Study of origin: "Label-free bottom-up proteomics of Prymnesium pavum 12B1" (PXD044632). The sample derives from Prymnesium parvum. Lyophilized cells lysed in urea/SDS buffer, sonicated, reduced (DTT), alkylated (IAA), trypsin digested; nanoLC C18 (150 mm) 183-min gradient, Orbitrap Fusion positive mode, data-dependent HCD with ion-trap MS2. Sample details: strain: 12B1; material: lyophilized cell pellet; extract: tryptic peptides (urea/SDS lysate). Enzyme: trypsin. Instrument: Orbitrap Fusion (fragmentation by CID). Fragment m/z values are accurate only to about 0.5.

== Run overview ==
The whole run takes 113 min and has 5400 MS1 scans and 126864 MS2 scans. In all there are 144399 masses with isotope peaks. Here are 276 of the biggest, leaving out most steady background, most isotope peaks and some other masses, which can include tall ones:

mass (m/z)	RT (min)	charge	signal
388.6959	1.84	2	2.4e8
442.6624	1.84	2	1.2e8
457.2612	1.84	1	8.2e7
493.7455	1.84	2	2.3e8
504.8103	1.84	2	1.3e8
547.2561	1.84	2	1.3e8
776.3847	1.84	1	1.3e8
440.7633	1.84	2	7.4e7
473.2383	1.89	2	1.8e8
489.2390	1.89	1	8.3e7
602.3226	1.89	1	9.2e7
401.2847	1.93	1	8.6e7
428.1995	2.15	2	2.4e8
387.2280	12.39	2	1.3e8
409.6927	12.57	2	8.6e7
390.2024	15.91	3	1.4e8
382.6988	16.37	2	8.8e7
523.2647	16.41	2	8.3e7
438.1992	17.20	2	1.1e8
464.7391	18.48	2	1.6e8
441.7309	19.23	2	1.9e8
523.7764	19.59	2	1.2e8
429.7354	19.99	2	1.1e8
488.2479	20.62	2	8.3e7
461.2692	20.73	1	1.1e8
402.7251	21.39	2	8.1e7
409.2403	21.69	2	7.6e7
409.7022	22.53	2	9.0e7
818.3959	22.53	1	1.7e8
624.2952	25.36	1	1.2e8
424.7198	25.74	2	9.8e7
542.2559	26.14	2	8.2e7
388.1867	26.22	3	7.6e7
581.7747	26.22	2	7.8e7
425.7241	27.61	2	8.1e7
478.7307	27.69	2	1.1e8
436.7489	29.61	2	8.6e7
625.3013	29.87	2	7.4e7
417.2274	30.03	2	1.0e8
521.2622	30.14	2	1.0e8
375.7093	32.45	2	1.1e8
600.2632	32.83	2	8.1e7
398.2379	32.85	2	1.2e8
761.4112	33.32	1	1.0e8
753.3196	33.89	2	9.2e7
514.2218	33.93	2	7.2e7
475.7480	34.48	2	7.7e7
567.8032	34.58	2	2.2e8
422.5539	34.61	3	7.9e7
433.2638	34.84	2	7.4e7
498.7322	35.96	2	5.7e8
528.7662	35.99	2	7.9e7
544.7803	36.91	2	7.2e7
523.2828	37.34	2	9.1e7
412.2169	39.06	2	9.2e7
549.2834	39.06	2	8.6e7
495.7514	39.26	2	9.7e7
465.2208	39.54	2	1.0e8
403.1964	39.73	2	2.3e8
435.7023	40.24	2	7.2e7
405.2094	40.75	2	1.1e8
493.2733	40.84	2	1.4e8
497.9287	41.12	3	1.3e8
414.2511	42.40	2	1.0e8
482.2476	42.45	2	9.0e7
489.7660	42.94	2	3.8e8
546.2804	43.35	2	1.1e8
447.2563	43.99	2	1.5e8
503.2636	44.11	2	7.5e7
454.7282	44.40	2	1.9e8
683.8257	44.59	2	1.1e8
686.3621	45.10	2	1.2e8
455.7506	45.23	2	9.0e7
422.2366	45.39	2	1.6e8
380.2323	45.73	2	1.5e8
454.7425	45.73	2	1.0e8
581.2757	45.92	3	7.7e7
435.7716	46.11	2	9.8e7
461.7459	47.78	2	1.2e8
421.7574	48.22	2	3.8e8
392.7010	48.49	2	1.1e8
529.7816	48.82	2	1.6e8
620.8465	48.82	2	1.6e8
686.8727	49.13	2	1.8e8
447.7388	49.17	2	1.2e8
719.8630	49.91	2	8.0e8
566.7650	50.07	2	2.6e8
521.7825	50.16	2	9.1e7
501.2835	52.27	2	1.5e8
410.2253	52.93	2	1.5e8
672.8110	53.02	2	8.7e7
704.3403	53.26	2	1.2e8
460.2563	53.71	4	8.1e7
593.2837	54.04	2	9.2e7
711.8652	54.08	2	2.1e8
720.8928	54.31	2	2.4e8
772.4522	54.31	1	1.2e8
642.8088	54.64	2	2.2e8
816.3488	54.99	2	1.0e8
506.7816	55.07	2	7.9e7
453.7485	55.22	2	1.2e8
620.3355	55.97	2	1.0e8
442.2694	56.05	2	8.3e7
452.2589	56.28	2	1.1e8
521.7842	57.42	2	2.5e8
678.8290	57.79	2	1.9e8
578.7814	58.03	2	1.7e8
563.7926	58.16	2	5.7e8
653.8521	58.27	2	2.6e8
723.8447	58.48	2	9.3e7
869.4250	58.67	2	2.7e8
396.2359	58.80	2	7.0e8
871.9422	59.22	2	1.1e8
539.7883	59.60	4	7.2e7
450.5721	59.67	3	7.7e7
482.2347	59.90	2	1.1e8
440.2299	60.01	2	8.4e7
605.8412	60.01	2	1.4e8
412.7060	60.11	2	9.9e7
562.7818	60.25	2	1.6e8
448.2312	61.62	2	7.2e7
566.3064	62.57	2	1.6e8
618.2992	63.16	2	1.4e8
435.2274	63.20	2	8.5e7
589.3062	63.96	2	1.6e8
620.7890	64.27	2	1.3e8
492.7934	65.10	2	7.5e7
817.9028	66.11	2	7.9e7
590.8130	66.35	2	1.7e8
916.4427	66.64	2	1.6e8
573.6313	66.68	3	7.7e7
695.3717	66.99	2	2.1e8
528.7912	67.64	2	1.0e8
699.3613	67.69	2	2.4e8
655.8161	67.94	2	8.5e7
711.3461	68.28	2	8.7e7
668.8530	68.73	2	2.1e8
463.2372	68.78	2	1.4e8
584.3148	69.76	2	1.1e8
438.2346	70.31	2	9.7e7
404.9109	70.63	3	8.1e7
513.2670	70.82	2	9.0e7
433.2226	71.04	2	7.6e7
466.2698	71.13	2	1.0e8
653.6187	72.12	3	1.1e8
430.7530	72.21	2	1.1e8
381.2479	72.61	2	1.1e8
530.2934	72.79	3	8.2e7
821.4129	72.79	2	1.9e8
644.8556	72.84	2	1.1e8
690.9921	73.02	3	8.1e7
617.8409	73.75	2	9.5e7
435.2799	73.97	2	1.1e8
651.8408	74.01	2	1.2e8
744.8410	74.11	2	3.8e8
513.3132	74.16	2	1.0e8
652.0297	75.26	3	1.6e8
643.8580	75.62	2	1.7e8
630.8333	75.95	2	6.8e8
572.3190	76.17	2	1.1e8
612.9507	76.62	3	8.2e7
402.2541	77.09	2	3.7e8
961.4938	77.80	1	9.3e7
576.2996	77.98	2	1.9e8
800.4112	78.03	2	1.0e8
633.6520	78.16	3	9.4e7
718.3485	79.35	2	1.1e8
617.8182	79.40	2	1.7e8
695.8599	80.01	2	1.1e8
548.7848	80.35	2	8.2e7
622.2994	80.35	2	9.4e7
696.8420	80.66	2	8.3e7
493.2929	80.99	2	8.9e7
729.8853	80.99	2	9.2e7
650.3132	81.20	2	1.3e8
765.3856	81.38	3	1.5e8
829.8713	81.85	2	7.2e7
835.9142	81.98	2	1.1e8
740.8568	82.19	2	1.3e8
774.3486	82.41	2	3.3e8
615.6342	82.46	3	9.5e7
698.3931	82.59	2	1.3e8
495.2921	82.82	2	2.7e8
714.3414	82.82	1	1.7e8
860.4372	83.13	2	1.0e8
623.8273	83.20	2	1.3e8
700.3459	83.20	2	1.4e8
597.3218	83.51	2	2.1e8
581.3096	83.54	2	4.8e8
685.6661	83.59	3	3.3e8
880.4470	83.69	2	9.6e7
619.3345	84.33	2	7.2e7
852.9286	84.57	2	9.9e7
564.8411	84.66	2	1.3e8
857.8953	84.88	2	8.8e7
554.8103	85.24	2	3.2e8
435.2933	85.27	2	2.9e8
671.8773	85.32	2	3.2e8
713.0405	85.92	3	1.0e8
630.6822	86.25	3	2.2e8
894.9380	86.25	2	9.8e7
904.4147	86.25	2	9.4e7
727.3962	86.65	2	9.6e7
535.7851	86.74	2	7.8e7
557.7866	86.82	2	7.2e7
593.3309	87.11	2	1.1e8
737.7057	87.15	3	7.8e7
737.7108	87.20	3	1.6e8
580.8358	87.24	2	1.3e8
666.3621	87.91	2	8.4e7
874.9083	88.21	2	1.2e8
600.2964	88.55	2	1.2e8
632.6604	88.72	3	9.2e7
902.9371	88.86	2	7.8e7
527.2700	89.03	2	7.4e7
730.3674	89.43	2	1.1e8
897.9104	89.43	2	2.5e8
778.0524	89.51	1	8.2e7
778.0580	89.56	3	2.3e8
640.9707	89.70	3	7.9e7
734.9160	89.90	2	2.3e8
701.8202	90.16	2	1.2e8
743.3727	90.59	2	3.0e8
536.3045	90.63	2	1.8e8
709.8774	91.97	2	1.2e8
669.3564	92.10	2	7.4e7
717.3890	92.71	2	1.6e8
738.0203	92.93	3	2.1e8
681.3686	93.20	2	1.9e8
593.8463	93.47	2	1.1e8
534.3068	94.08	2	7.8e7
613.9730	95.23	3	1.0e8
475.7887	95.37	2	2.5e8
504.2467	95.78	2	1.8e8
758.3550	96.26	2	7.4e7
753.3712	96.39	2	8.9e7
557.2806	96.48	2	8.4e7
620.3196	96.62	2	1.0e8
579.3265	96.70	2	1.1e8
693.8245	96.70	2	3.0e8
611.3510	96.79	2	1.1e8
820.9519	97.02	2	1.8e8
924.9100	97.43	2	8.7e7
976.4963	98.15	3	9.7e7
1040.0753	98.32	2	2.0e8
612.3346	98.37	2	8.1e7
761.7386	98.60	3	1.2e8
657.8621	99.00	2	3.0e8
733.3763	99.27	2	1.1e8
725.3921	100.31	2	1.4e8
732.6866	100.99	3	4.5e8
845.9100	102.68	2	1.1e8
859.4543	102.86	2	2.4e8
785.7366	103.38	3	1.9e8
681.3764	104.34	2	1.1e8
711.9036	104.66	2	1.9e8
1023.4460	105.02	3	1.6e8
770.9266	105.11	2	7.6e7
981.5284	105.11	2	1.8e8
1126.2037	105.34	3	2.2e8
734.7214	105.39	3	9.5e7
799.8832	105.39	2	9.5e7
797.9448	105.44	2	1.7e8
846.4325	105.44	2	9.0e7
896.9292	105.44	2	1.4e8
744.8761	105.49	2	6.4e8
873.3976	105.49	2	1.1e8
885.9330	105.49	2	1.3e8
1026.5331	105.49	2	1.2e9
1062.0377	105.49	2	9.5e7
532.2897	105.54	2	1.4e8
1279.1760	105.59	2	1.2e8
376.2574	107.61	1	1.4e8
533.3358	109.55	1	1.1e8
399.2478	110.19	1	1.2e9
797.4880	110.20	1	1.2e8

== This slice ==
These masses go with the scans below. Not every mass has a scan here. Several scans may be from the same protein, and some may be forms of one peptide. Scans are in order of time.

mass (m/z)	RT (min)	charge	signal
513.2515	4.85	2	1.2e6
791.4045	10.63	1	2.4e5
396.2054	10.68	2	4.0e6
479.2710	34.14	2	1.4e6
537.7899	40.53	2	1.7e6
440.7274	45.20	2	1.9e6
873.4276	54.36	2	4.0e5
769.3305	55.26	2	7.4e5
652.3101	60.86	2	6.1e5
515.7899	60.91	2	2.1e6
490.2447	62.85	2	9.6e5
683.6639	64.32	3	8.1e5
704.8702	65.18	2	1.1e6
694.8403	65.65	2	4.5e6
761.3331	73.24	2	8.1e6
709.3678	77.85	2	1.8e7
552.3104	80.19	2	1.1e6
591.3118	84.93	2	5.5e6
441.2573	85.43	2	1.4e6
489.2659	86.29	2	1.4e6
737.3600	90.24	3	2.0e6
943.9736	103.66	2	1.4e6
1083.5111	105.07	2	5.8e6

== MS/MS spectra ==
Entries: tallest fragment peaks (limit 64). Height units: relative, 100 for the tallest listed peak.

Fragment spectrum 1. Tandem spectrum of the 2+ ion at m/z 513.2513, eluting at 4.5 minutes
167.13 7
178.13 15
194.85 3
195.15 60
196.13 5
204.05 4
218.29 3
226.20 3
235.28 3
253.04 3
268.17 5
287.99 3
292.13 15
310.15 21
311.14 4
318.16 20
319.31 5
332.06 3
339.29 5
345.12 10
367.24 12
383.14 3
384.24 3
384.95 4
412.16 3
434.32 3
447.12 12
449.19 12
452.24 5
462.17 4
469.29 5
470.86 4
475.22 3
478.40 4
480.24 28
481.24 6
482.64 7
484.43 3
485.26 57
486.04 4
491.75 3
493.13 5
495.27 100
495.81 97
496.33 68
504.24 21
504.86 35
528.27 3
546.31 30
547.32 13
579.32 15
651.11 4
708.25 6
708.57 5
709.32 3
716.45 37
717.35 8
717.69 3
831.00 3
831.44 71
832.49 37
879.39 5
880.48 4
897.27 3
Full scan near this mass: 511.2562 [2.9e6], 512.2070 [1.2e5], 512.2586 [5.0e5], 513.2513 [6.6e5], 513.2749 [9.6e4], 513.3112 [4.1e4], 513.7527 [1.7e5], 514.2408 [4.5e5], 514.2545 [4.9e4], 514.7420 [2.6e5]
Peak assignments: 318.16 y3 +NGK | 447.12 y4 +E | 546.31 y5 +V | 716.45 y7 +GI | 831.44 y8 +D | 195.15 b2 +GH | 310.15 b3 +D | 367.24 b4 +G | 480.24 b5 +I | 579.32 b6 +V | 879.39 b9 +ENG | 528.27 y5-H2O | 178.13 b2-NH3 | 292.13 b3-H2O | 462.17 b5-H2O | 167.13 a2 | 452.24 a5 | 504.24 precursor-H2O^2 | 481.24 b5 M+1 | 547.32 y5 M+1 | 717.35 y7 M+1 | 832.49 y8 M+1
ID: GHDGIVENGK
Confidence in the match: 0.99
Protein: Delta-aminolevulinic acid dehydratase (AB1Y20_021214, A0AB34JJ04)

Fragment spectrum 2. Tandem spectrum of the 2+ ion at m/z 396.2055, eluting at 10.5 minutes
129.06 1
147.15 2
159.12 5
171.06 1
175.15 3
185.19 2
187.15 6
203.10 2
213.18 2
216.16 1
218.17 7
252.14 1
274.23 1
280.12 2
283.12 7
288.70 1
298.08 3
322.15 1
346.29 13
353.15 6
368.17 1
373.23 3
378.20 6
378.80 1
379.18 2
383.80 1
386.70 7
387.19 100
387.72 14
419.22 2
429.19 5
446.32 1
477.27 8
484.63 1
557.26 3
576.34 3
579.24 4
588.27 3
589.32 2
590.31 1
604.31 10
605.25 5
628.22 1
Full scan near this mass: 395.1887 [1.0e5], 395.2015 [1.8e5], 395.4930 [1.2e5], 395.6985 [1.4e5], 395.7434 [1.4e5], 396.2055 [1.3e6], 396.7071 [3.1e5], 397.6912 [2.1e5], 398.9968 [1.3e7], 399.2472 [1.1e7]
Peak assignments: 218.17 y2 +AK | 346.29 y3 +Q | 477.27 y4 +M | 576.34 y5 +V | 298.08 b3-NH3 | 429.19 b4-NH3 | 557.26 b5-NH3 | 387.19 precursor-H2O^2
ID: QSVMQAK
Confidence in the match: 0.99
Protein: Delta-aminolevulinic acid dehydratase (AB1Y20_021214, A0AB34JJ04)

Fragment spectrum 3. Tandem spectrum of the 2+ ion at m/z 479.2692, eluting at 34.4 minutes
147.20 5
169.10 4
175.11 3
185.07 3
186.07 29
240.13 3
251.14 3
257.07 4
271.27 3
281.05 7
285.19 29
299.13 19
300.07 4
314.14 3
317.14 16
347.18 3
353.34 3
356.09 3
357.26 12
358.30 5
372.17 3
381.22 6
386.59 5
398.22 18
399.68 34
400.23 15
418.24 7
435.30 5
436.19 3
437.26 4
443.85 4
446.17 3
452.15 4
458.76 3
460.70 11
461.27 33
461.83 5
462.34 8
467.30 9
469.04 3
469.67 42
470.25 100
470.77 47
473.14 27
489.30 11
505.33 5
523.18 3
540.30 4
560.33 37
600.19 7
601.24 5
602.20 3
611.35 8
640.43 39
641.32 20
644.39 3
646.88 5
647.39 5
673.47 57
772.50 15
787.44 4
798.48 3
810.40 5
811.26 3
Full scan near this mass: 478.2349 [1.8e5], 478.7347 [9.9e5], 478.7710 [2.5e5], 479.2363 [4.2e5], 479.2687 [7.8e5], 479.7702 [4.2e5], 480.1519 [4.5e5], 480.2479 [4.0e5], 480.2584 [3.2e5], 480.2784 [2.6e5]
Peak assignments: 147.20 y1 +K | 347.18 y3 +AE | 418.24 y4 +A | 489.30 y5 +A | 560.33 y6 +A | 673.47 y7 +I | 772.50 y8 +V | 186.07 b2 +AN | 285.19 b3 +V | 398.22 b4 +I | 540.30 b6 +AA | 611.35 b7 +A | 400.23 y4-H2O | 169.10 b2-NH3 | 381.22 b4-NH3 | 470.25 precursor-H2O^2
ID: ANVIAAAAEK
Confidence in the match: 0.99
Protein: IPT/TIG domain-containing protein (AB1Y20_017818, A0AB34JN64)

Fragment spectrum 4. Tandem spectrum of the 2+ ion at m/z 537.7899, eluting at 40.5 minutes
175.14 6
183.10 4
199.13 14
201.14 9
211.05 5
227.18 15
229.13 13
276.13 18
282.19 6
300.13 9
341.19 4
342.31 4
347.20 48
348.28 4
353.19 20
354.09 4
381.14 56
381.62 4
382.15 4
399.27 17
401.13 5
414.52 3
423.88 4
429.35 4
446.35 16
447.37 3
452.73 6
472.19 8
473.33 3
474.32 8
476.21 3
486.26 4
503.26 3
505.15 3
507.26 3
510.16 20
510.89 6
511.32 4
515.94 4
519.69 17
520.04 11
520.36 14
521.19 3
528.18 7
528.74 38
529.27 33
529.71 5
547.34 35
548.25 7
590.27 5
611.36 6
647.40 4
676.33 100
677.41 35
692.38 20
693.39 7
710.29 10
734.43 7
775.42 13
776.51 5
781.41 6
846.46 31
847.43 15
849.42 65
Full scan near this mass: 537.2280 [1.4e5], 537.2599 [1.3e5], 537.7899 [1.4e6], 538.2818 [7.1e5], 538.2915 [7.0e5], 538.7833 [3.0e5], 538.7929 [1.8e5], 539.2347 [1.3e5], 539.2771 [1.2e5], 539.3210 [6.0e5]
Peak assignments: 175.14 y1 +R | 276.13 y2 +T | 347.20 y3 +A | 446.35 y4 +V | 547.34 y5 +T | 676.33 y6 +E | 775.42 y7 +V | 846.46 y8 +A | 229.13 b2 +EV | 300.13 b3 +A | 399.27 b4 +V | 528.18 b5 +E | 429.35 y4-NH3 | 211.05 b2-H2O | 282.19 b3-H2O | 381.14 b4-H2O | 611.36 b6-H2O | 710.29 b7-H2O | 781.41 b8-H2O | 201.14 a2 | 528.74 precursor-H2O^2 | 447.37 y4 M+1 | 548.25 y5 M+1 | 677.41 y6 M+1 | 776.51 y7 M+1 | 847.43 y8 M+1
ID: EVAVETVATR
Confidence in the match: 0.99
Protein: IPT/TIG domain-containing protein (AB1Y20_017818, A0AB34JN64)

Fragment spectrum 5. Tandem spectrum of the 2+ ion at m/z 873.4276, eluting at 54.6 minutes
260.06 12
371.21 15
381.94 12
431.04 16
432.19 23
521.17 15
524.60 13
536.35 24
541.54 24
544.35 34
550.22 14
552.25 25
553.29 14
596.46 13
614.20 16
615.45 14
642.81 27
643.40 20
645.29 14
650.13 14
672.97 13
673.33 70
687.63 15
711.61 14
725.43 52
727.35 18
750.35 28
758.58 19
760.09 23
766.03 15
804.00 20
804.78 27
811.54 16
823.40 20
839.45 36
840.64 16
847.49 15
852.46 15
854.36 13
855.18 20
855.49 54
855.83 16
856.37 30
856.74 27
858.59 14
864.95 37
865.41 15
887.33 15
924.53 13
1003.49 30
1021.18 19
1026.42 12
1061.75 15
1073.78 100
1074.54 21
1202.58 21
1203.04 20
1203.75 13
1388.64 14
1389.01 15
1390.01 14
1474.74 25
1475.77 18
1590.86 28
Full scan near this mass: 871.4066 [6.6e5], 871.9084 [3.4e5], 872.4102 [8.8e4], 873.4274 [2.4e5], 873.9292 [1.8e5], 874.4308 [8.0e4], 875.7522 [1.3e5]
Peak assignments: 371.21 y3 +VPR | 541.54 y5 +GI | 725.43 y7 +PS | 839.45 y8 +N | 1073.78 y10 +AY | 1202.58 y11 +E | 1388.64 y13 +GE | 544.35 b5 | 673.33 b6 +E | 1474.74 b14 | 727.35 b7-NH3 | 1003.49 b9-H2O | 645.29 a6 | 840.64 y8 M+1 | 1475.77 b14 M+1
ID: SNRGEEAYNPSGIVPR
Confidence in the match: 0.99
Protein: Delta-aminolevulinic acid dehydratase (AB1Y20_021214, A0AB34JJ04)

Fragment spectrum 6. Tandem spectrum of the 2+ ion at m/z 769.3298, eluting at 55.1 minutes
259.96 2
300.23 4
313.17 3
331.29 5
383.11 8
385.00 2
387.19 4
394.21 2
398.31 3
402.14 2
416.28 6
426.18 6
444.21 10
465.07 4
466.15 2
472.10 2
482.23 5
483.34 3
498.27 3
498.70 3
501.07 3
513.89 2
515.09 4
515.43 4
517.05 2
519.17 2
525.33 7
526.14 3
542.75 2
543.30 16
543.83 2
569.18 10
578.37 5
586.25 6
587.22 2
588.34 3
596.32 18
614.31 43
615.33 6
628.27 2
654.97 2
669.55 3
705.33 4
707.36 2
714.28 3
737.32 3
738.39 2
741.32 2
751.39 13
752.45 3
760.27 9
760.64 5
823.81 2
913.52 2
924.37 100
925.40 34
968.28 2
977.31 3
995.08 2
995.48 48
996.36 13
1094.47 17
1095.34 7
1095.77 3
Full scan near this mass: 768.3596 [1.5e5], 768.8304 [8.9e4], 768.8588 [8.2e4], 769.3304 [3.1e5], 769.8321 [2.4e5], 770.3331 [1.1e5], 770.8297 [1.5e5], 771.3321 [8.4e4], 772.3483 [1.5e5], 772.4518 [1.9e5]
Peak assignments: 924.37 y8 | 995.48 y9 +A | 498.27 y9^2 | 1094.47 y10 +V | 705.33 y13^2 +SDI | 444.21 b5 | 543.30 b6 +V | 614.31 b7 +A | 913.52 b10 +PSD | 977.31 y9-H2O | 313.17 b4-H2O | 426.18 b5-H2O | 525.33 b6-H2O | 596.32 b7-H2O | 416.28 a5 | 760.27 precursor-H2O^2 | 526.14 b6-H2O M+1 | 615.33 b7 M+1 | 925.40 y8 M+1 | 996.36 y9 M+1 | 1095.34 y10 M+1
ID: AGSDIVAPSDMM(+15.99)DGR
Confidence in the match: 0.50
Other possibilities: AGSDIVAPSDM(+15.99)MDGR, probability 0.40
Protein: Delta-aminolevulinic acid dehydratase (AB1Y20_021214, A0AB34JJ04)

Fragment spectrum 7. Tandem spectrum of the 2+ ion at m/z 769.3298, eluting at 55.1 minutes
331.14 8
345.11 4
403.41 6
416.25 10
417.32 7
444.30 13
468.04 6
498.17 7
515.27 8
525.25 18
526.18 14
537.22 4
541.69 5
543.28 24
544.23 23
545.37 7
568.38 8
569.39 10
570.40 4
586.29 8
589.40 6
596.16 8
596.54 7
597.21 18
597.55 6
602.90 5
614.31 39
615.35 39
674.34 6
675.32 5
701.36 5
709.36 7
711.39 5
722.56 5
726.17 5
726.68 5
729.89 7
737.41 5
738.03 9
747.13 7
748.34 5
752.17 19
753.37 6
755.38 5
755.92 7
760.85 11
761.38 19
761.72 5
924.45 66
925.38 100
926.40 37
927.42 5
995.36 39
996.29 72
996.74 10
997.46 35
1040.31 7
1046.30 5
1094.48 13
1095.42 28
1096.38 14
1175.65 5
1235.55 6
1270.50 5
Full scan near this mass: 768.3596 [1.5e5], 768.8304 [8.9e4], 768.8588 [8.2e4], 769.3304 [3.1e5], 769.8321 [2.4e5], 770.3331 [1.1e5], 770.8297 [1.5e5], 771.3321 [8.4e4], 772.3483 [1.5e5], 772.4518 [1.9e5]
Peak assignments: 924.45 y8 | 995.36 y9 +A | 498.17 y9^2 | 1094.48 y10 +V | 331.14 b4 | 444.30 b5 +I | 543.28 b6 +V | 614.31 b7 +A | 711.39 b8 +P | 525.25 b6-H2O | 416.25 a5 | 515.27 a6 | 586.29 a7
ID: AGSDIVAPSDMM(+15.99)DGR
Confidence in the match: 0.45
Other possibilities: AGSDIVAPSDM(+15.99)MDGR, probability 0.40
Protein: Delta-aminolevulinic acid dehydratase (AB1Y20_021214, A0AB34JJ04)

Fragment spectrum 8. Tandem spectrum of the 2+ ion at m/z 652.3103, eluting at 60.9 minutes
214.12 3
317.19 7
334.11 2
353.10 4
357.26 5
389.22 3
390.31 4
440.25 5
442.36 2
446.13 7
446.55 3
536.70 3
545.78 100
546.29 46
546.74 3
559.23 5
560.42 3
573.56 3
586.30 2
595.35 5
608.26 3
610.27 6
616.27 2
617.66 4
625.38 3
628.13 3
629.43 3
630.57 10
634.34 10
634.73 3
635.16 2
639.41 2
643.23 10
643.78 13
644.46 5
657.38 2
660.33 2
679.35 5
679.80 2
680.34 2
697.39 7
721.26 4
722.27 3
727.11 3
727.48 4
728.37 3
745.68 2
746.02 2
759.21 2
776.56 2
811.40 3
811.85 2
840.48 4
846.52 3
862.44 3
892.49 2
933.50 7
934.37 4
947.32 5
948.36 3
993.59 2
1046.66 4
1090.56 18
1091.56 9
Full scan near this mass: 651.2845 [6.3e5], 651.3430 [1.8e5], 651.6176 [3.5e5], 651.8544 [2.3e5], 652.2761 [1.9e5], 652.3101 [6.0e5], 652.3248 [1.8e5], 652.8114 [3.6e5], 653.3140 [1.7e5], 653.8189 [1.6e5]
Peak assignments: 357.26 y3 +PLK | 660.33 y6 +STD | 862.44 y8 +SD | 993.59 y9 +M | 1090.56 y10 +P | 545.78 y10^2 | 214.12 b3 +GGV | 442.36 b5 +PM | 947.32 b10 | 643.23 precursor-H2O^2 | 948.36 b10 M+1 | 1091.56 y10 M+1
ID: GGVPMSDSTDPLK
Confidence in the match: 0.98
Protein: IPT/TIG domain-containing protein (AB1Y20_017818, A0AB34JN64)

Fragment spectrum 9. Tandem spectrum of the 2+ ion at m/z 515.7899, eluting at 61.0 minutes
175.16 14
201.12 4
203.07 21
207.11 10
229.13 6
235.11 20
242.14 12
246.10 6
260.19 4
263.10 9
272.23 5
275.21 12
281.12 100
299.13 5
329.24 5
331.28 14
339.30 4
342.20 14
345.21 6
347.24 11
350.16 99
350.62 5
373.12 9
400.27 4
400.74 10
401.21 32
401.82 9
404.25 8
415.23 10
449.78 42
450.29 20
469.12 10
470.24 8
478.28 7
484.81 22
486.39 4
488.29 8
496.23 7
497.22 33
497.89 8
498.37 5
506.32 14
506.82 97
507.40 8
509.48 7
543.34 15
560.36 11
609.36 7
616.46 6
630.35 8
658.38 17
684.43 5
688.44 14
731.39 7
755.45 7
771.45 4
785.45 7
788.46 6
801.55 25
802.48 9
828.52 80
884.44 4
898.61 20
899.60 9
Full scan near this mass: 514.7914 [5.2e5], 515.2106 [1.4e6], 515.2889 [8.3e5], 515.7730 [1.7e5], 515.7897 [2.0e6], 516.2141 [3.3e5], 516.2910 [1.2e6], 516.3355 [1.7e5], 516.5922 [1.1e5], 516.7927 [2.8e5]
Peak assignments: 347.24 y3 +SLK | 543.34 y5 +PV | 272.23 y5^2 | 658.38 y6 +D | 828.52 y8 +GL | 203.07 b2 +TT | 373.12 b4 +GL | 488.29 b5 +D | 684.43 b7 +PV | 884.44 b9 +SL | 329.24 y3-H2O | 175.16 a2 | 345.21 a4 | 242.14 b3-H2O or y2-H2O | 506.82 precursor-H2O^2
ID: TTGLDPVSLK
Confidence in the match: 0.99
Protein: IPT/TIG domain-containing protein (AB1Y20_017818, A0AB34JN64)

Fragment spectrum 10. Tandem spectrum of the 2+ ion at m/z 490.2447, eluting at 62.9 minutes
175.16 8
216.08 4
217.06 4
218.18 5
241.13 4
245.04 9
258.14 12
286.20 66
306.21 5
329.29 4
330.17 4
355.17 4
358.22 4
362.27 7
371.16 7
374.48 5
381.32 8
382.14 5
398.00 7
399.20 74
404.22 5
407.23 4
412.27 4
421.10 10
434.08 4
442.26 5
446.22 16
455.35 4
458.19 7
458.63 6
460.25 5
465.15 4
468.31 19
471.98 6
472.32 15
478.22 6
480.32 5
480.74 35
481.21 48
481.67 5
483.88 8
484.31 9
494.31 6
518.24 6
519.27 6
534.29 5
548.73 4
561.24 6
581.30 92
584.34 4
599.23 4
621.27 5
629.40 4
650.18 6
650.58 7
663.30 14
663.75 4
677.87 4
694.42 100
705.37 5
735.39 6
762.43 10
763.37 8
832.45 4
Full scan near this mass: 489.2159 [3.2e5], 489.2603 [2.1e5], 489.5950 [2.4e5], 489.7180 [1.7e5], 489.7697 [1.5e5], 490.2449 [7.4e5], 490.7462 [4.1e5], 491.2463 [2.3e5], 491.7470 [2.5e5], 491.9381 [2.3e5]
Peak assignments: 175.16 y1 +R | 306.21 y2 +M | 407.23 y3 +T | 494.31 y4 +S | 581.30 y5 +S | 694.42 y6 +L | 286.20 b3 +DGL | 399.20 b4 +L | 381.32 b4-H2O | 468.31 b5-H2O | 258.14 a3 | 481.21 precursor-H2O^2
ID: DGLLSSTMR
Confidence in the match: 0.99
Protein: IPT/TIG domain-containing protein (AB1Y20_017818, A0AB34JN64)

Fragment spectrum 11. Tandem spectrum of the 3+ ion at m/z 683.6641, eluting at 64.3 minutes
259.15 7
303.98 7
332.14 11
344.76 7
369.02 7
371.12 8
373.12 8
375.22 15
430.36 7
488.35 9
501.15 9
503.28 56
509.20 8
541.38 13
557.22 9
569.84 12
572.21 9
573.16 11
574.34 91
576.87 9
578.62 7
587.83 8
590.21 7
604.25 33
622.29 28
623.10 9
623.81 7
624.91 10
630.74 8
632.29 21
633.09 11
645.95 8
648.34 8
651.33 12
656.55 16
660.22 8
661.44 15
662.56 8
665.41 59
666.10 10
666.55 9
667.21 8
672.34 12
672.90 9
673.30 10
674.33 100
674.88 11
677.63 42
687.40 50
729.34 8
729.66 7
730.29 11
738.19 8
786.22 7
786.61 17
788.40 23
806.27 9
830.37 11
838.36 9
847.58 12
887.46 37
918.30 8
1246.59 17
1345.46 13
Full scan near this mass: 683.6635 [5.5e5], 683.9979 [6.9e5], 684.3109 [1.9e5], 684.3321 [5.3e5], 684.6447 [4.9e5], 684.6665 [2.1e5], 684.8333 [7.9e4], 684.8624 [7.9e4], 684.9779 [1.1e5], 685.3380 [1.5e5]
Peak assignments: 375.22 y3 +AER | 503.28 y4 +Q | 574.34 y5 +A | 687.40 y6 +I | 786.61 y7 +V | 622.29 y11^2 | 830.37 y15^2 | 887.46 y16^2 +N | 590.21 b5 | 806.27 b7 +TD | 632.29 b11^2 | 838.36 b15^2 | 259.15 b2-NH3 | 373.12 b3-NH3 | 501.15 b4-H2O | 572.21 b5-H2O | 573.16 b5-NH3 | 674.33 b6-NH3 | 788.40 b7-H2O | 918.30 b8-NH3 | 587.83 b10-H2O^2 | 1246.59 b11-NH3 | 672.90 b12-H2O^2 | 729.34 b13-H2O^2 | 677.63 precursor-H2O^3
ID: QFNEATDEKEAVIAQAER
Confidence in the match: 0.99
Protein: IPT/TIG domain-containing protein (AB1Y20_017818, A0AB34JN64)

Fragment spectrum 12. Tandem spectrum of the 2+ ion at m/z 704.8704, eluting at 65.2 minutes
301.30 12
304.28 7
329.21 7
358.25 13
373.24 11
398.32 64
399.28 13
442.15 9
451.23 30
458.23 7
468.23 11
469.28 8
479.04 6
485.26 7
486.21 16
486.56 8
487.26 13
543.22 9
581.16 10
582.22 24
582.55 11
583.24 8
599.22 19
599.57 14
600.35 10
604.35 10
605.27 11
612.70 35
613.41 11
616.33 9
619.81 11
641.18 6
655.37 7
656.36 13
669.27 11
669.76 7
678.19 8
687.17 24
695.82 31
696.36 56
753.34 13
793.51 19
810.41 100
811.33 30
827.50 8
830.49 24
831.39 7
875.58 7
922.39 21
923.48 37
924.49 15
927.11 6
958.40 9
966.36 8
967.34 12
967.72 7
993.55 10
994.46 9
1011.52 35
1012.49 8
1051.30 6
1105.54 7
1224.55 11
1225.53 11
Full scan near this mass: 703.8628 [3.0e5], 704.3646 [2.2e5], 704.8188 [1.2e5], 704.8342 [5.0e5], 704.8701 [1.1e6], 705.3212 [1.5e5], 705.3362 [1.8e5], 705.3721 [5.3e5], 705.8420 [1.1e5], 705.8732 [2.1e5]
Peak assignments: 301.30 y3 +PGK | 398.32 y4 +P | 485.26 y5 +S | 582.22 y6 +P | 696.36 y7 +N | 753.34 y8 +G | 810.41 y9 +G | 923.48 y10 +L | 373.24 b4 | 486.21 b5 +L | 599.22 b6 +L | 656.36 b7 +G | 827.50 b9 +GN | 1011.52 b11 +PS | 678.19 y7-H2O | 993.55 b11-H2O | 458.23 a5 | 468.23 b5-H2O or y5-NH3 | 695.82 precursor-H2O^2 | 399.28 y4 M+1 | 811.33 y9 M+1 | 1012.49 b11 M+1
ID: LSGDLLGGNPSPPGK
Confidence in the match: 0.99
Protein: IPT/TIG domain-containing protein (AB1Y20_017818, A0AB34JN64)

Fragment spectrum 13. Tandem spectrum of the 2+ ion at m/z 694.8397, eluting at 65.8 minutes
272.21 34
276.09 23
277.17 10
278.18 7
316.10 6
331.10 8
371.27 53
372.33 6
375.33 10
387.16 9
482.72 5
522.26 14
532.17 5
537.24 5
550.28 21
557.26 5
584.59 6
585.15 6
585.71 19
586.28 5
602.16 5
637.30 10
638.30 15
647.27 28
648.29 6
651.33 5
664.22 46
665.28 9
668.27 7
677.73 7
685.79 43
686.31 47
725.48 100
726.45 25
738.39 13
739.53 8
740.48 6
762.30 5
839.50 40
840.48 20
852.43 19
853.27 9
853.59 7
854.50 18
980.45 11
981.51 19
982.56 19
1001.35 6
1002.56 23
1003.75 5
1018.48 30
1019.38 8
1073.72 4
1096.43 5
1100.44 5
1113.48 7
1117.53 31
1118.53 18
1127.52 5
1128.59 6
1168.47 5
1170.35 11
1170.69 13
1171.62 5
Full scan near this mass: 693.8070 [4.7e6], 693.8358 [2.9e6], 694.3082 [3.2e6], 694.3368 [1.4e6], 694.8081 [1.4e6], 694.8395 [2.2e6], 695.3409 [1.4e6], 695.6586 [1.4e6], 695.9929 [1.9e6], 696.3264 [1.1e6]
Against scan 5, this peptide measures about 357.18 Da lighter. Recurring here: scan 5's y3, y7, y8 and y10. Moved by the same mass: that scan's b6 to 316.10 (b3 here), b14 to 1117.53 (b11 here).
Peak assignments: 272.21 y2 +PR | 371.27 y3 +V | 725.48 y7 | 839.50 y8 +N | 1002.56 y9 +Y | 1073.72 y10 +A | 537.24 y10^2 | 316.10 b3 +GEE | 387.16 b4 +A | 550.28 b5 +Y | 664.22 b6 +N | 1018.48 b10 | 1117.53 b11 +V | 532.17 b5-H2O | 647.27 b6-NH3 | 1001.35 b10-NH3 | 1100.44 b11-NH3 | 522.26 a5 | 686.31 precursor-H2O^2 | 372.33 y3 M+1 | 648.29 b6-NH3 M+1 | 665.28 b6 M+1 | 726.45 y7 M+1 | 840.48 y8 M+1 | 1003.75 y9 M+1 | 1019.38 b10 M+1 | 1118.53 b11 M+1
ID: GEEAYNPSGIVPR
Confidence in the match: 0.99
Protein: Delta-aminolevulinic acid dehydratase (AB1Y20_021214, A0AB34JJ04)

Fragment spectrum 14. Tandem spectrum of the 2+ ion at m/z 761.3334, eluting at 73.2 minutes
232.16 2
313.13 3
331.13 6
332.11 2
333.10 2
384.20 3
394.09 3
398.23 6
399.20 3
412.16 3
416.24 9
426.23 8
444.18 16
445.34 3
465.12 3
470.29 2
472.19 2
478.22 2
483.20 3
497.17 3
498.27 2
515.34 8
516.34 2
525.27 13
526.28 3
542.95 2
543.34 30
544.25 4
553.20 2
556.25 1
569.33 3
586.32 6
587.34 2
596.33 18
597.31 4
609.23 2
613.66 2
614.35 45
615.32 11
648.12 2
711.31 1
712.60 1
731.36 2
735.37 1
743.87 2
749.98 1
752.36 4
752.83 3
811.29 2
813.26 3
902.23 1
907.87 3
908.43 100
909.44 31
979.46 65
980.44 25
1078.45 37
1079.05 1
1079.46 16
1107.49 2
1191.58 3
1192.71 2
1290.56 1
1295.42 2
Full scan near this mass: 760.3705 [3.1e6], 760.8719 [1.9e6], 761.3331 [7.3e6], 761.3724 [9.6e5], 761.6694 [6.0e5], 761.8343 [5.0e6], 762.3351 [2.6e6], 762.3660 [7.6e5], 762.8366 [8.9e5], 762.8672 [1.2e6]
Peak assignments: 232.16 y2 +GR | 478.22 y4 +MD | 609.23 y5 +M | 811.29 y7 +SD | 908.43 y8 +P | 979.46 y9 +A | 1078.45 y10 +V | 1191.58 y11 +I | 331.13 b4 | 444.18 b5 +I | 543.34 b6 +V | 614.35 b7 +A | 1290.56 b13 | 313.13 b4-H2O | 426.23 b5-H2O | 525.27 b6-H2O | 416.24 a5 | 515.34 a6 | 586.32 a7 | 596.33 b7-H2O or y11^2 | 752.36 precursor-H2O^2 | 445.34 b5 M+1 | 544.25 b6 M+1 | 615.32 b7 M+1 | 909.44 y8 M+1 | 980.44 y9 M+1 | 1192.71 y11 M+1
ID: AGSDIVAPSDMMDGR
Confidence in the match: 0.99
Protein: Delta-aminolevulinic acid dehydratase (AB1Y20_021214, A0AB34JJ04)

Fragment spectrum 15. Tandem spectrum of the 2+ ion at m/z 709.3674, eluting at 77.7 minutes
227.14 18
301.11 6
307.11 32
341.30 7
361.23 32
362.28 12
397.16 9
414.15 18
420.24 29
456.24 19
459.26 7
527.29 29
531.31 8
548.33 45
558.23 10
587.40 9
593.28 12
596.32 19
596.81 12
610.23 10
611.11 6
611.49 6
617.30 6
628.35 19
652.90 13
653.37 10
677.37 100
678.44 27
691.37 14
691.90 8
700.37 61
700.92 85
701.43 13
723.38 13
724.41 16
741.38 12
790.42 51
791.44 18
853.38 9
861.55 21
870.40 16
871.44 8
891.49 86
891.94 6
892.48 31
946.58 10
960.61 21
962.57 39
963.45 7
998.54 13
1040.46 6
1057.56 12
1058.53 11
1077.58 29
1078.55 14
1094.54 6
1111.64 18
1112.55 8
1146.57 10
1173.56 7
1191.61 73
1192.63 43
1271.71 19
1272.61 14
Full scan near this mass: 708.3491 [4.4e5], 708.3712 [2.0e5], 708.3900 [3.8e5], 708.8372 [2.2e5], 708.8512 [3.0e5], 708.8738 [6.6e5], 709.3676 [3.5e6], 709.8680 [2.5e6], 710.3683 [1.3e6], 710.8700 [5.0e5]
Peak assignments: 307.11 y2 +C(+57.02)K | 420.24 y3 +L | 548.33 y4 +Q | 677.37 y5 +E | 790.42 y6 +I | 891.49 y7 +T | 962.57 y8 +A | 1077.58 y9 +D | 1191.61 y10 +N | 596.32 y10^2 | 652.90 y11^2 +L | 227.14 b2 +IL | 341.30 b3 +N | 456.24 b4 +D | 527.29 b5 +A | 628.35 b6 +T | 741.38 b7 +I | 870.40 b8 +E | 998.54 b9 +Q | 1111.64 b10 +L | 1271.71 b11 +C(+57.02) | 531.31 y4-NH3 | 1173.56 y10-H2O | 611.49 b6-NH3 | 723.38 b7-H2O | 724.41 b7-NH3 | 853.38 b8-NH3 | 1094.54 b10-NH3 | 700.37 precursor-H2O^2 | 678.44 y5 M+1 | 791.44 y6 M+1 | 871.44 b8 M+1 | 963.45 y8 M+1 | 1078.55 y9 M+1 | 1112.55 b10 M+1 | 1192.63 y10 M+1 | 1272.61 b11 M+1
ID: ILNDATIEQLC(+57.02)K
Confidence in the match: 0.99
Protein: Delta-aminolevulinic acid dehydratase (AB1Y20_021214, A0AB34JJ04)

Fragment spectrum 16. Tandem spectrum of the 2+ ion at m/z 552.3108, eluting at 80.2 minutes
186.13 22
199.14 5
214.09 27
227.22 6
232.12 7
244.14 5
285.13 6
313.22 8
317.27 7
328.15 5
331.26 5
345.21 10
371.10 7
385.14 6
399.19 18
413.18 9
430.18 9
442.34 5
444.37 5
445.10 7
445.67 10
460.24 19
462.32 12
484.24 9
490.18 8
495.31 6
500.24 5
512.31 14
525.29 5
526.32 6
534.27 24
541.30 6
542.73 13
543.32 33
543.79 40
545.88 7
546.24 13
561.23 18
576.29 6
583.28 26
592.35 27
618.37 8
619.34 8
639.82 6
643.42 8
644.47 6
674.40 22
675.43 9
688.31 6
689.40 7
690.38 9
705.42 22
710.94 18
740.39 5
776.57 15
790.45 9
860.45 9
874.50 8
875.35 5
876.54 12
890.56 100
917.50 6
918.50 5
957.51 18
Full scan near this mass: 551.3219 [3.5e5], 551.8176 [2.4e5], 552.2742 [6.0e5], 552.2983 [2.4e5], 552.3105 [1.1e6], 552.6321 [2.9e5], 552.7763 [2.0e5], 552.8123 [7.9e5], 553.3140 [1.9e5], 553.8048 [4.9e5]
Peak assignments: 317.27 y3 +GIK | 592.35 y5 +FQ | 705.42 y6 +I | 776.57 y7 +A | 890.56 y8 +N | 445.67 y8^2 | 214.09 b2 +NV | 328.15 b3 +N | 399.19 b4 +A | 512.31 b5 +I | 957.51 b9 | 688.31 y6-NH3 | 186.13 a2 | 543.79 precursor-H2O^2
ID: NVNAIFQGIK
Confidence in the match: 0.99
Protein: IPT/TIG domain-containing protein (AB1Y20_017818, A0AB34JN64)

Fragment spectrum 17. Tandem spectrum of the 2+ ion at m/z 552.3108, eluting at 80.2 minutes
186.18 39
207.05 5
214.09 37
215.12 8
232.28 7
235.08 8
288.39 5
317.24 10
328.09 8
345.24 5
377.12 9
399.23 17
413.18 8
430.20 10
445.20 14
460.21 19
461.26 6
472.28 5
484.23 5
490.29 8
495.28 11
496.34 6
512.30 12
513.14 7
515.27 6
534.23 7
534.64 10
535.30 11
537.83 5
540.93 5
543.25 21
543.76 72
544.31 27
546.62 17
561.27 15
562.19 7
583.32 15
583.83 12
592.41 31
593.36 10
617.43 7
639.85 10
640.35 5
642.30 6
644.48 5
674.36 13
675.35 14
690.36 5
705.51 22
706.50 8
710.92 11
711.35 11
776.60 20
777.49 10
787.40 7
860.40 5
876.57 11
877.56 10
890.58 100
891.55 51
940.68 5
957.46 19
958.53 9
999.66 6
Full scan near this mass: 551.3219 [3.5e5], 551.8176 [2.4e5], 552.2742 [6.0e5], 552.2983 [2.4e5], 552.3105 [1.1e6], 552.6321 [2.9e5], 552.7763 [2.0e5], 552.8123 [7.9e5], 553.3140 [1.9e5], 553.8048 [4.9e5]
The same precursor as scan 16 and at about the same time. The peaks in common include that scan's b4, b5, b9, y3, y5, y6, y7 and y8.
Peak assignments: 317.24 y3 +GIK | 445.20 y4 +Q | 592.41 y5 +F | 705.51 y6 +I | 776.60 y7 +A | 890.58 y8 +N | 214.09 b2 +NV | 328.09 b3 +N | 399.23 b4 +A | 512.30 b5 +I | 787.40 b7 +FQ | 957.46 b9 +GI | 642.30 b6-NH3 | 186.18 a2 | 495.28 b5-NH3 or y9^2 | 543.76 precursor-H2O^2 | 593.36 y5 M+1 | 706.50 y6 M+1 | 777.49 y7 M+1 | 891.55 y8 M+1 | 958.53 b9 M+1
ID: NVNAIFQGIK
Confidence in the match: 0.99
Protein: IPT/TIG domain-containing protein (AB1Y20_017818, A0AB34JN64)

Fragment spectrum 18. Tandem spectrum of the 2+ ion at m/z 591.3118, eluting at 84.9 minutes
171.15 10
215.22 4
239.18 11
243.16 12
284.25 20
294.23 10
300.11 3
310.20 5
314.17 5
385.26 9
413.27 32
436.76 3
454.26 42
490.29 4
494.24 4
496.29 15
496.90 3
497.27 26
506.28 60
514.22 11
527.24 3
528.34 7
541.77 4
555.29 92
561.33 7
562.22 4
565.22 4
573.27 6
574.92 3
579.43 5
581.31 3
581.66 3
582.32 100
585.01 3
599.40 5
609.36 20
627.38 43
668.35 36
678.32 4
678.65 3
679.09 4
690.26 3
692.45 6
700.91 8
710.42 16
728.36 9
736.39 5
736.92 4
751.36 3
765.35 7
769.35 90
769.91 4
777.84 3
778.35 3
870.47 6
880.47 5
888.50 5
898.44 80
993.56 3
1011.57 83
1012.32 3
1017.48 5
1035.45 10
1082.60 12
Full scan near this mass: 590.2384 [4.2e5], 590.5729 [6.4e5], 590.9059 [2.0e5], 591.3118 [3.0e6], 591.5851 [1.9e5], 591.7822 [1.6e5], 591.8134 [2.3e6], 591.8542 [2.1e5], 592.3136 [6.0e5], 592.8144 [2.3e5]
Peak assignments: 294.23 y2 +FK | 454.26 y3 +C(+57.02) | 555.29 y4 +T | 668.35 y5 +L | 769.35 y6 +T | 898.44 y7 +E | 1011.57 y8 +L | 506.28 y8^2 | 1082.60 y9 +A | 541.77 y9^2 | 171.15 b2 +VA | 284.25 b3 +L | 413.27 b4 +E | 514.22 b5 +T | 627.38 b6 +L | 728.36 b7 +T | 888.50 b8 +C(+57.02) | 1035.45 b9 +F | 751.36 y6-H2O | 880.47 y7-H2O | 993.56 y8-H2O | 496.29 b5-H2O | 609.36 b6-H2O | 710.42 b7-H2O | 870.47 b8-H2O | 1017.48 b9-H2O | 599.40 a6 | 385.26 a4 or y6^2 | 497.27 y8-H2O^2 or b5-NH3 | 582.32 precursor-H2O^2
ID: VALETLTC(+57.02)FK
Confidence in the match: 0.99
Protein: Delta-aminolevulinic acid dehydratase (AB1Y20_021214, A0AB34JJ04)

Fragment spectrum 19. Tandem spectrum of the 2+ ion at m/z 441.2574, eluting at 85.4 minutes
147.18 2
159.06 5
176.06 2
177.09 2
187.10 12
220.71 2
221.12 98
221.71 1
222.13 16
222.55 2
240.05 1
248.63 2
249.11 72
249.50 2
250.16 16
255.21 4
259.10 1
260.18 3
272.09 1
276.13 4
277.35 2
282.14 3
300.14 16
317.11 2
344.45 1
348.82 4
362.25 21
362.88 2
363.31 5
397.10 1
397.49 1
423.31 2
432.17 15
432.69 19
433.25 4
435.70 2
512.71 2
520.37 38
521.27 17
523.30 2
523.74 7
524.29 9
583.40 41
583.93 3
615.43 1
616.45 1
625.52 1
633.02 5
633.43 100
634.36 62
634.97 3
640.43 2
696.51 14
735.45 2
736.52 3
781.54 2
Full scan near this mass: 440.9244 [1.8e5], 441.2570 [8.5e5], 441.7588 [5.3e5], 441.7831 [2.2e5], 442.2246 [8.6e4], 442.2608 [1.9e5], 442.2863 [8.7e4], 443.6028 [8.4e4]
Peak assignments: 260.18 y2 +LK | 423.31 y3 +Y | 520.37 y4 +P | 633.43 y5 +L | 317.11 y5^2 | 249.11 b2 +TF | 362.25 b3 +L | 735.45 b6 +PYL | 221.12 a2 | 432.17 precursor-H2O^2 | 521.27 y4 M+1
ID: TFLPYLK
Confidence in the match: 0.99
Protein: IPT/TIG domain-containing protein (AB1Y20_017818, A0AB34JN64)

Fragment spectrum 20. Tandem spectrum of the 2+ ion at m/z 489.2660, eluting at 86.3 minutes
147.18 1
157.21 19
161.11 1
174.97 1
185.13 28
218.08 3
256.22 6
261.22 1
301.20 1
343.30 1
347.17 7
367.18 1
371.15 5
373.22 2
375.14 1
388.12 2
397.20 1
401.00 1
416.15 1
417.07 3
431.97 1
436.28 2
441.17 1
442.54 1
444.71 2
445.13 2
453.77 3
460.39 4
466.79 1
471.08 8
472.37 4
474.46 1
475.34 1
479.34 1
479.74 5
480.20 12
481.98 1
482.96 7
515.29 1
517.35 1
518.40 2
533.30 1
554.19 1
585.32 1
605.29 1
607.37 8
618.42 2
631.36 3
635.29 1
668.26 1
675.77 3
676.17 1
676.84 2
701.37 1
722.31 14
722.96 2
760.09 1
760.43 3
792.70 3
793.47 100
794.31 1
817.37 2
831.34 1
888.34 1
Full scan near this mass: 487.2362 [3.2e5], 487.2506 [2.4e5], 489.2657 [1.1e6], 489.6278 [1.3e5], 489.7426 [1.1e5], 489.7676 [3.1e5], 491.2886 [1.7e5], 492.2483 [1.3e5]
Peak assignments: 218.08 y2 +AK | 347.17 y3 +E | 460.39 y4 +L | 607.37 y5 +F | 722.31 y6 +D | 793.47 y7 +A | 453.77 y8^2 +L | 185.13 b2 +AL | 256.22 b3 +A | 371.15 b4 +D | 631.36 b6 +FL | 760.43 b7 +E | 444.71 y8-H2O^2 | 157.21 a2 | 480.20 precursor-H2O^2 | 794.31 y7 M+1
ID: ALADFLEAK
Confidence in the match: 0.99
Protein: IPT/TIG domain-containing protein (AB1Y20_017818, A0AB34JN64)

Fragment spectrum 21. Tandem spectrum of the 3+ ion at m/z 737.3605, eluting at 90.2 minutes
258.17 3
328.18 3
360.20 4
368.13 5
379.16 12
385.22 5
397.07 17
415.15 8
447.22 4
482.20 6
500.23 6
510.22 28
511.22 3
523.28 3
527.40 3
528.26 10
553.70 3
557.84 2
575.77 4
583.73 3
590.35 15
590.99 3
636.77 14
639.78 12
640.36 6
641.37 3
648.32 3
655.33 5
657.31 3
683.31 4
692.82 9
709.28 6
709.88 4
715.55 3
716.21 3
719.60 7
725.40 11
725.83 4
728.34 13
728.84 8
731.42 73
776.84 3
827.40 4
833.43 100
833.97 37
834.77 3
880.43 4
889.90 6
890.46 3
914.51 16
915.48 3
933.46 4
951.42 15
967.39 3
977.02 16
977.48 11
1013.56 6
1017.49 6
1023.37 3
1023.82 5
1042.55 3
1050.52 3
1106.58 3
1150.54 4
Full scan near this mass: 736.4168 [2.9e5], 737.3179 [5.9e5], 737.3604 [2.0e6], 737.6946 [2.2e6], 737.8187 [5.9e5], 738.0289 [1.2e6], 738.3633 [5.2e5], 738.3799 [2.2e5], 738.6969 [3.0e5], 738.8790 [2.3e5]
Peak assignments: 827.40 y7 | 914.51 y8 +S | 1013.56 y9 +V | 1150.54 y10 +H | 575.77 y10^2 | 657.31 y11^2 +Y | 728.34 y13^2 +AA | 833.43 y15^2 +PI | 933.46 y17^2 +SL | 977.02 y18^2 +S | 258.17 b2 +QE | 328.18 b3-NH3 | 415.15 b4-NH3 | 528.26 b5-NH3 | 880.43 b9-NH3 | 1042.55 b10-H2O | 590.35 b11-H2O^2 | 639.78 b12-H2O^2 | 692.82 y12^2 or b13^2 | 731.42 precursor-H2O^3 | 915.48 y8 M+1
ID: QESSLPIAAYHVSGEYSMLK
Confidence in the match: 0.99
Protein: Delta-aminolevulinic acid dehydratase (AB1Y20_021214, A0AB34JJ04)

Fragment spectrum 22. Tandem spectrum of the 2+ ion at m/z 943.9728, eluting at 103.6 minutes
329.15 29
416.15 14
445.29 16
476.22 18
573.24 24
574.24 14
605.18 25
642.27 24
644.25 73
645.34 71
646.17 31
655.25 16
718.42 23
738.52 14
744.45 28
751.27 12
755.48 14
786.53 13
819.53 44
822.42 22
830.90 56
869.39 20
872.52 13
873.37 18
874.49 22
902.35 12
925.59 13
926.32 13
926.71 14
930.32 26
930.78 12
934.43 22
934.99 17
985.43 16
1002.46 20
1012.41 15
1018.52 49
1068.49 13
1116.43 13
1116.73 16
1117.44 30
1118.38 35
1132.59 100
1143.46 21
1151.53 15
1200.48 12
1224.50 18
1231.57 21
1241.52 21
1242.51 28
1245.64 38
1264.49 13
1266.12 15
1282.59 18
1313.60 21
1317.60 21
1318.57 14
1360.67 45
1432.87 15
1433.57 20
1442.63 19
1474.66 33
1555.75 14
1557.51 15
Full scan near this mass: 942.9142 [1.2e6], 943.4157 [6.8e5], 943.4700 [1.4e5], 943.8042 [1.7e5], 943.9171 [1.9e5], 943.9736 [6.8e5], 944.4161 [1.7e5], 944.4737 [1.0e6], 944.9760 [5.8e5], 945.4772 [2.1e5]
Peak assignments: 476.22 y4 | 605.18 y5 +E | 718.42 y6 +L | 819.53 y7 +T | 1018.52 y9 +AQ | 1132.59 y10 +N | 1245.64 y11 +I | 1360.67 y12 +D | 1474.66 y13 +N | 830.90 y14^2 +W | 642.27 b5 | 755.48 b6 +I | 869.39 b7 +N | 1068.49 b9 +AQ | 1282.59 b11 +TL | 329.15 y3-H2O | 1151.53 b10-H2O | 934.99 precursor-H2O^2
ID: ILWNDINAQTLEEEAK
Confidence in the match: 0.99
Protein: IPT/TIG domain-containing protein (AB1Y20_017818, A0AB34JN64)

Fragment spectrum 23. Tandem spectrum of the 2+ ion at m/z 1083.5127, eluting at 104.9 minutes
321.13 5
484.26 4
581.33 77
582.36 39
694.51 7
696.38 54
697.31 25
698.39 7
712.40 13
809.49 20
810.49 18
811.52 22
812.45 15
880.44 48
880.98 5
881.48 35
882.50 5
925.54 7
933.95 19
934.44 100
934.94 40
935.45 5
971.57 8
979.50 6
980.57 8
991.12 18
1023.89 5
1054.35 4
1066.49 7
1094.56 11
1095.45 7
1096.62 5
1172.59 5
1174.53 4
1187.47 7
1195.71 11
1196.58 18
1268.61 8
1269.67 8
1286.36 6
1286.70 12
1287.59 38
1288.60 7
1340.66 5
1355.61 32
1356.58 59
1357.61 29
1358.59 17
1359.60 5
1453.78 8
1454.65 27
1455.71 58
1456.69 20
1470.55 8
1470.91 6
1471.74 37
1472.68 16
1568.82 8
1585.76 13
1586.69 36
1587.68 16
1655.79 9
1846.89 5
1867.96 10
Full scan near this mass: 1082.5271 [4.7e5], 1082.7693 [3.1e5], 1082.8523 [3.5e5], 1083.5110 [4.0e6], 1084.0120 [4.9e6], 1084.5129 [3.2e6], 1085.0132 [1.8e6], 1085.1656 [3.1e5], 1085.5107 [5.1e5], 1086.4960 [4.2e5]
Peak assignments: 321.13 y3 +SSK | 581.33 y5 +PY | 696.38 y6 +D | 809.49 y7 +L | 880.44 y8 +A | 979.50 y9 +V | 1094.56 y10 +D | 1195.71 y11 +T | 1355.61 y12 +C(+57.02) | 1454.65 y13 +V | 934.44 y17^2 | 712.40 b7 | 811.52 b8 +V | 971.57 b9 +C(+57.02) | 1187.47 b11 +TD | 1286.70 b12 +V | 1470.91 b14 +AL | 1585.76 b15 +D | 694.51 b7-H2O | 1268.61 b12-H2O | 1269.67 b12-NH3 | 1340.66 b13-NH3 | 1453.78 b14-NH3 | 1568.82 b15-NH3 | 582.36 y5 M+1 | 697.31 y6 M+1 | 1095.45 y10 M+1
ID: DALPDSIVC(+57.02)TDVALDPYSSK
Confidence in the match: 0.99
Protein: Delta-aminolevulinic acid dehydratase (AB1Y20_021214, A0AB34JJ04)

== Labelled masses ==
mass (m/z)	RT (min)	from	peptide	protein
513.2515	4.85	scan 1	GHDGIVENGK	Delta-aminolevulinic acid dehydratase (A0AB34JJ04)
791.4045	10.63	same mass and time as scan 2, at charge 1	QSVMQAK	Delta-aminolevulinic acid dehydratase (A0AB34JJ04)
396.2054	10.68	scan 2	QSVMQAK	Delta-aminolevulinic acid dehydratase (A0AB34JJ04)
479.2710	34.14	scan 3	ANVIAAAAEK	IPT/TIG domain-containing protein (A0AB34JN64)
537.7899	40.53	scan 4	EVAVETVATR	IPT/TIG domain-containing protein (A0AB34JN64)
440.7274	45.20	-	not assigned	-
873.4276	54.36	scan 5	SNRGEEAYNPSGIVPR	Delta-aminolevulinic acid dehydratase (A0AB34JJ04)
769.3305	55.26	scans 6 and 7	AGSDIVAPSDMM(+15.99)DGR (site uncertain)	Delta-aminolevulinic acid dehydratase (A0AB34JJ04)
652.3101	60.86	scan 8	GGVPMSDSTDPLK	IPT/TIG domain-containing protein (A0AB34JN64)
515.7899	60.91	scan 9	TTGLDPVSLK	IPT/TIG domain-containing protein (A0AB34JN64)
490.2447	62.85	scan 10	DGLLSSTMR	IPT/TIG domain-containing protein (A0AB34JN64)
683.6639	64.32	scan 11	QFNEATDEKEAVIAQAER	IPT/TIG domain-containing protein (A0AB34JN64)
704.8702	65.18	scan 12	LSGDLLGGNPSPPGK	IPT/TIG domain-containing protein (A0AB34JN64)
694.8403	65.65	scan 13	GEEAYNPSGIVPR	Delta-aminolevulinic acid dehydratase (A0AB34JJ04)
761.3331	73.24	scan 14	AGSDIVAPSDMMDGR	Delta-aminolevulinic acid dehydratase (A0AB34JJ04)
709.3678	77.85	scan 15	ILNDATIEQLC(+57.02)K	Delta-aminolevulinic acid dehydratase (A0AB34JJ04)
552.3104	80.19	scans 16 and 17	NVNAIFQGIK	IPT/TIG domain-containing protein (A0AB34JN64)
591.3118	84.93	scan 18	VALETLTC(+57.02)FK	Delta-aminolevulinic acid dehydratase (A0AB34JJ04)
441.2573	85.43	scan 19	TFLPYLK	IPT/TIG domain-containing protein (A0AB34JN64)
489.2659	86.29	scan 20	ALADFLEAK	IPT/TIG domain-containing protein (A0AB34JN64)
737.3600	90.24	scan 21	QESSLPIAAYHVSGEYSMLK	Delta-aminolevulinic acid dehydratase (A0AB34JJ04)
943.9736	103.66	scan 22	ILWNDINAQTLEEEAK	IPT/TIG domain-containing protein (A0AB34JN64)
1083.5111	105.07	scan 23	DALPDSIVC(+57.02)TDVALDPYSSK	Delta-aminolevulinic acid dehydratase (A0AB34JJ04)

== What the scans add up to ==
- Scans 1, 2, 5, 6, 7, 13, 14, 15, 18, 21 and 23: 9 peptides of Delta-aminolevulinic acid dehydratase (AB1Y20_021214, A0AB34JJ04). These scans cover residues 149-164, 171-234, 325-344 and 357-366 of its 392 residues.
- Scans 3, 4, 8, 9, 10, 11, 12, 16, 17, 19, 20 and 22: 11 peptides of IPT/TIG domain-containing protein (AB1Y20_017818, A0AB34JN64). These scans cover residues 502-511, 1086-1101, 1354-1362, 1393-1402, 1813-1827, 1920-1929, 2015-2023, 2943-2952, 3147-3164, 3229-3235 and 3243-3255 of its 4402 residues.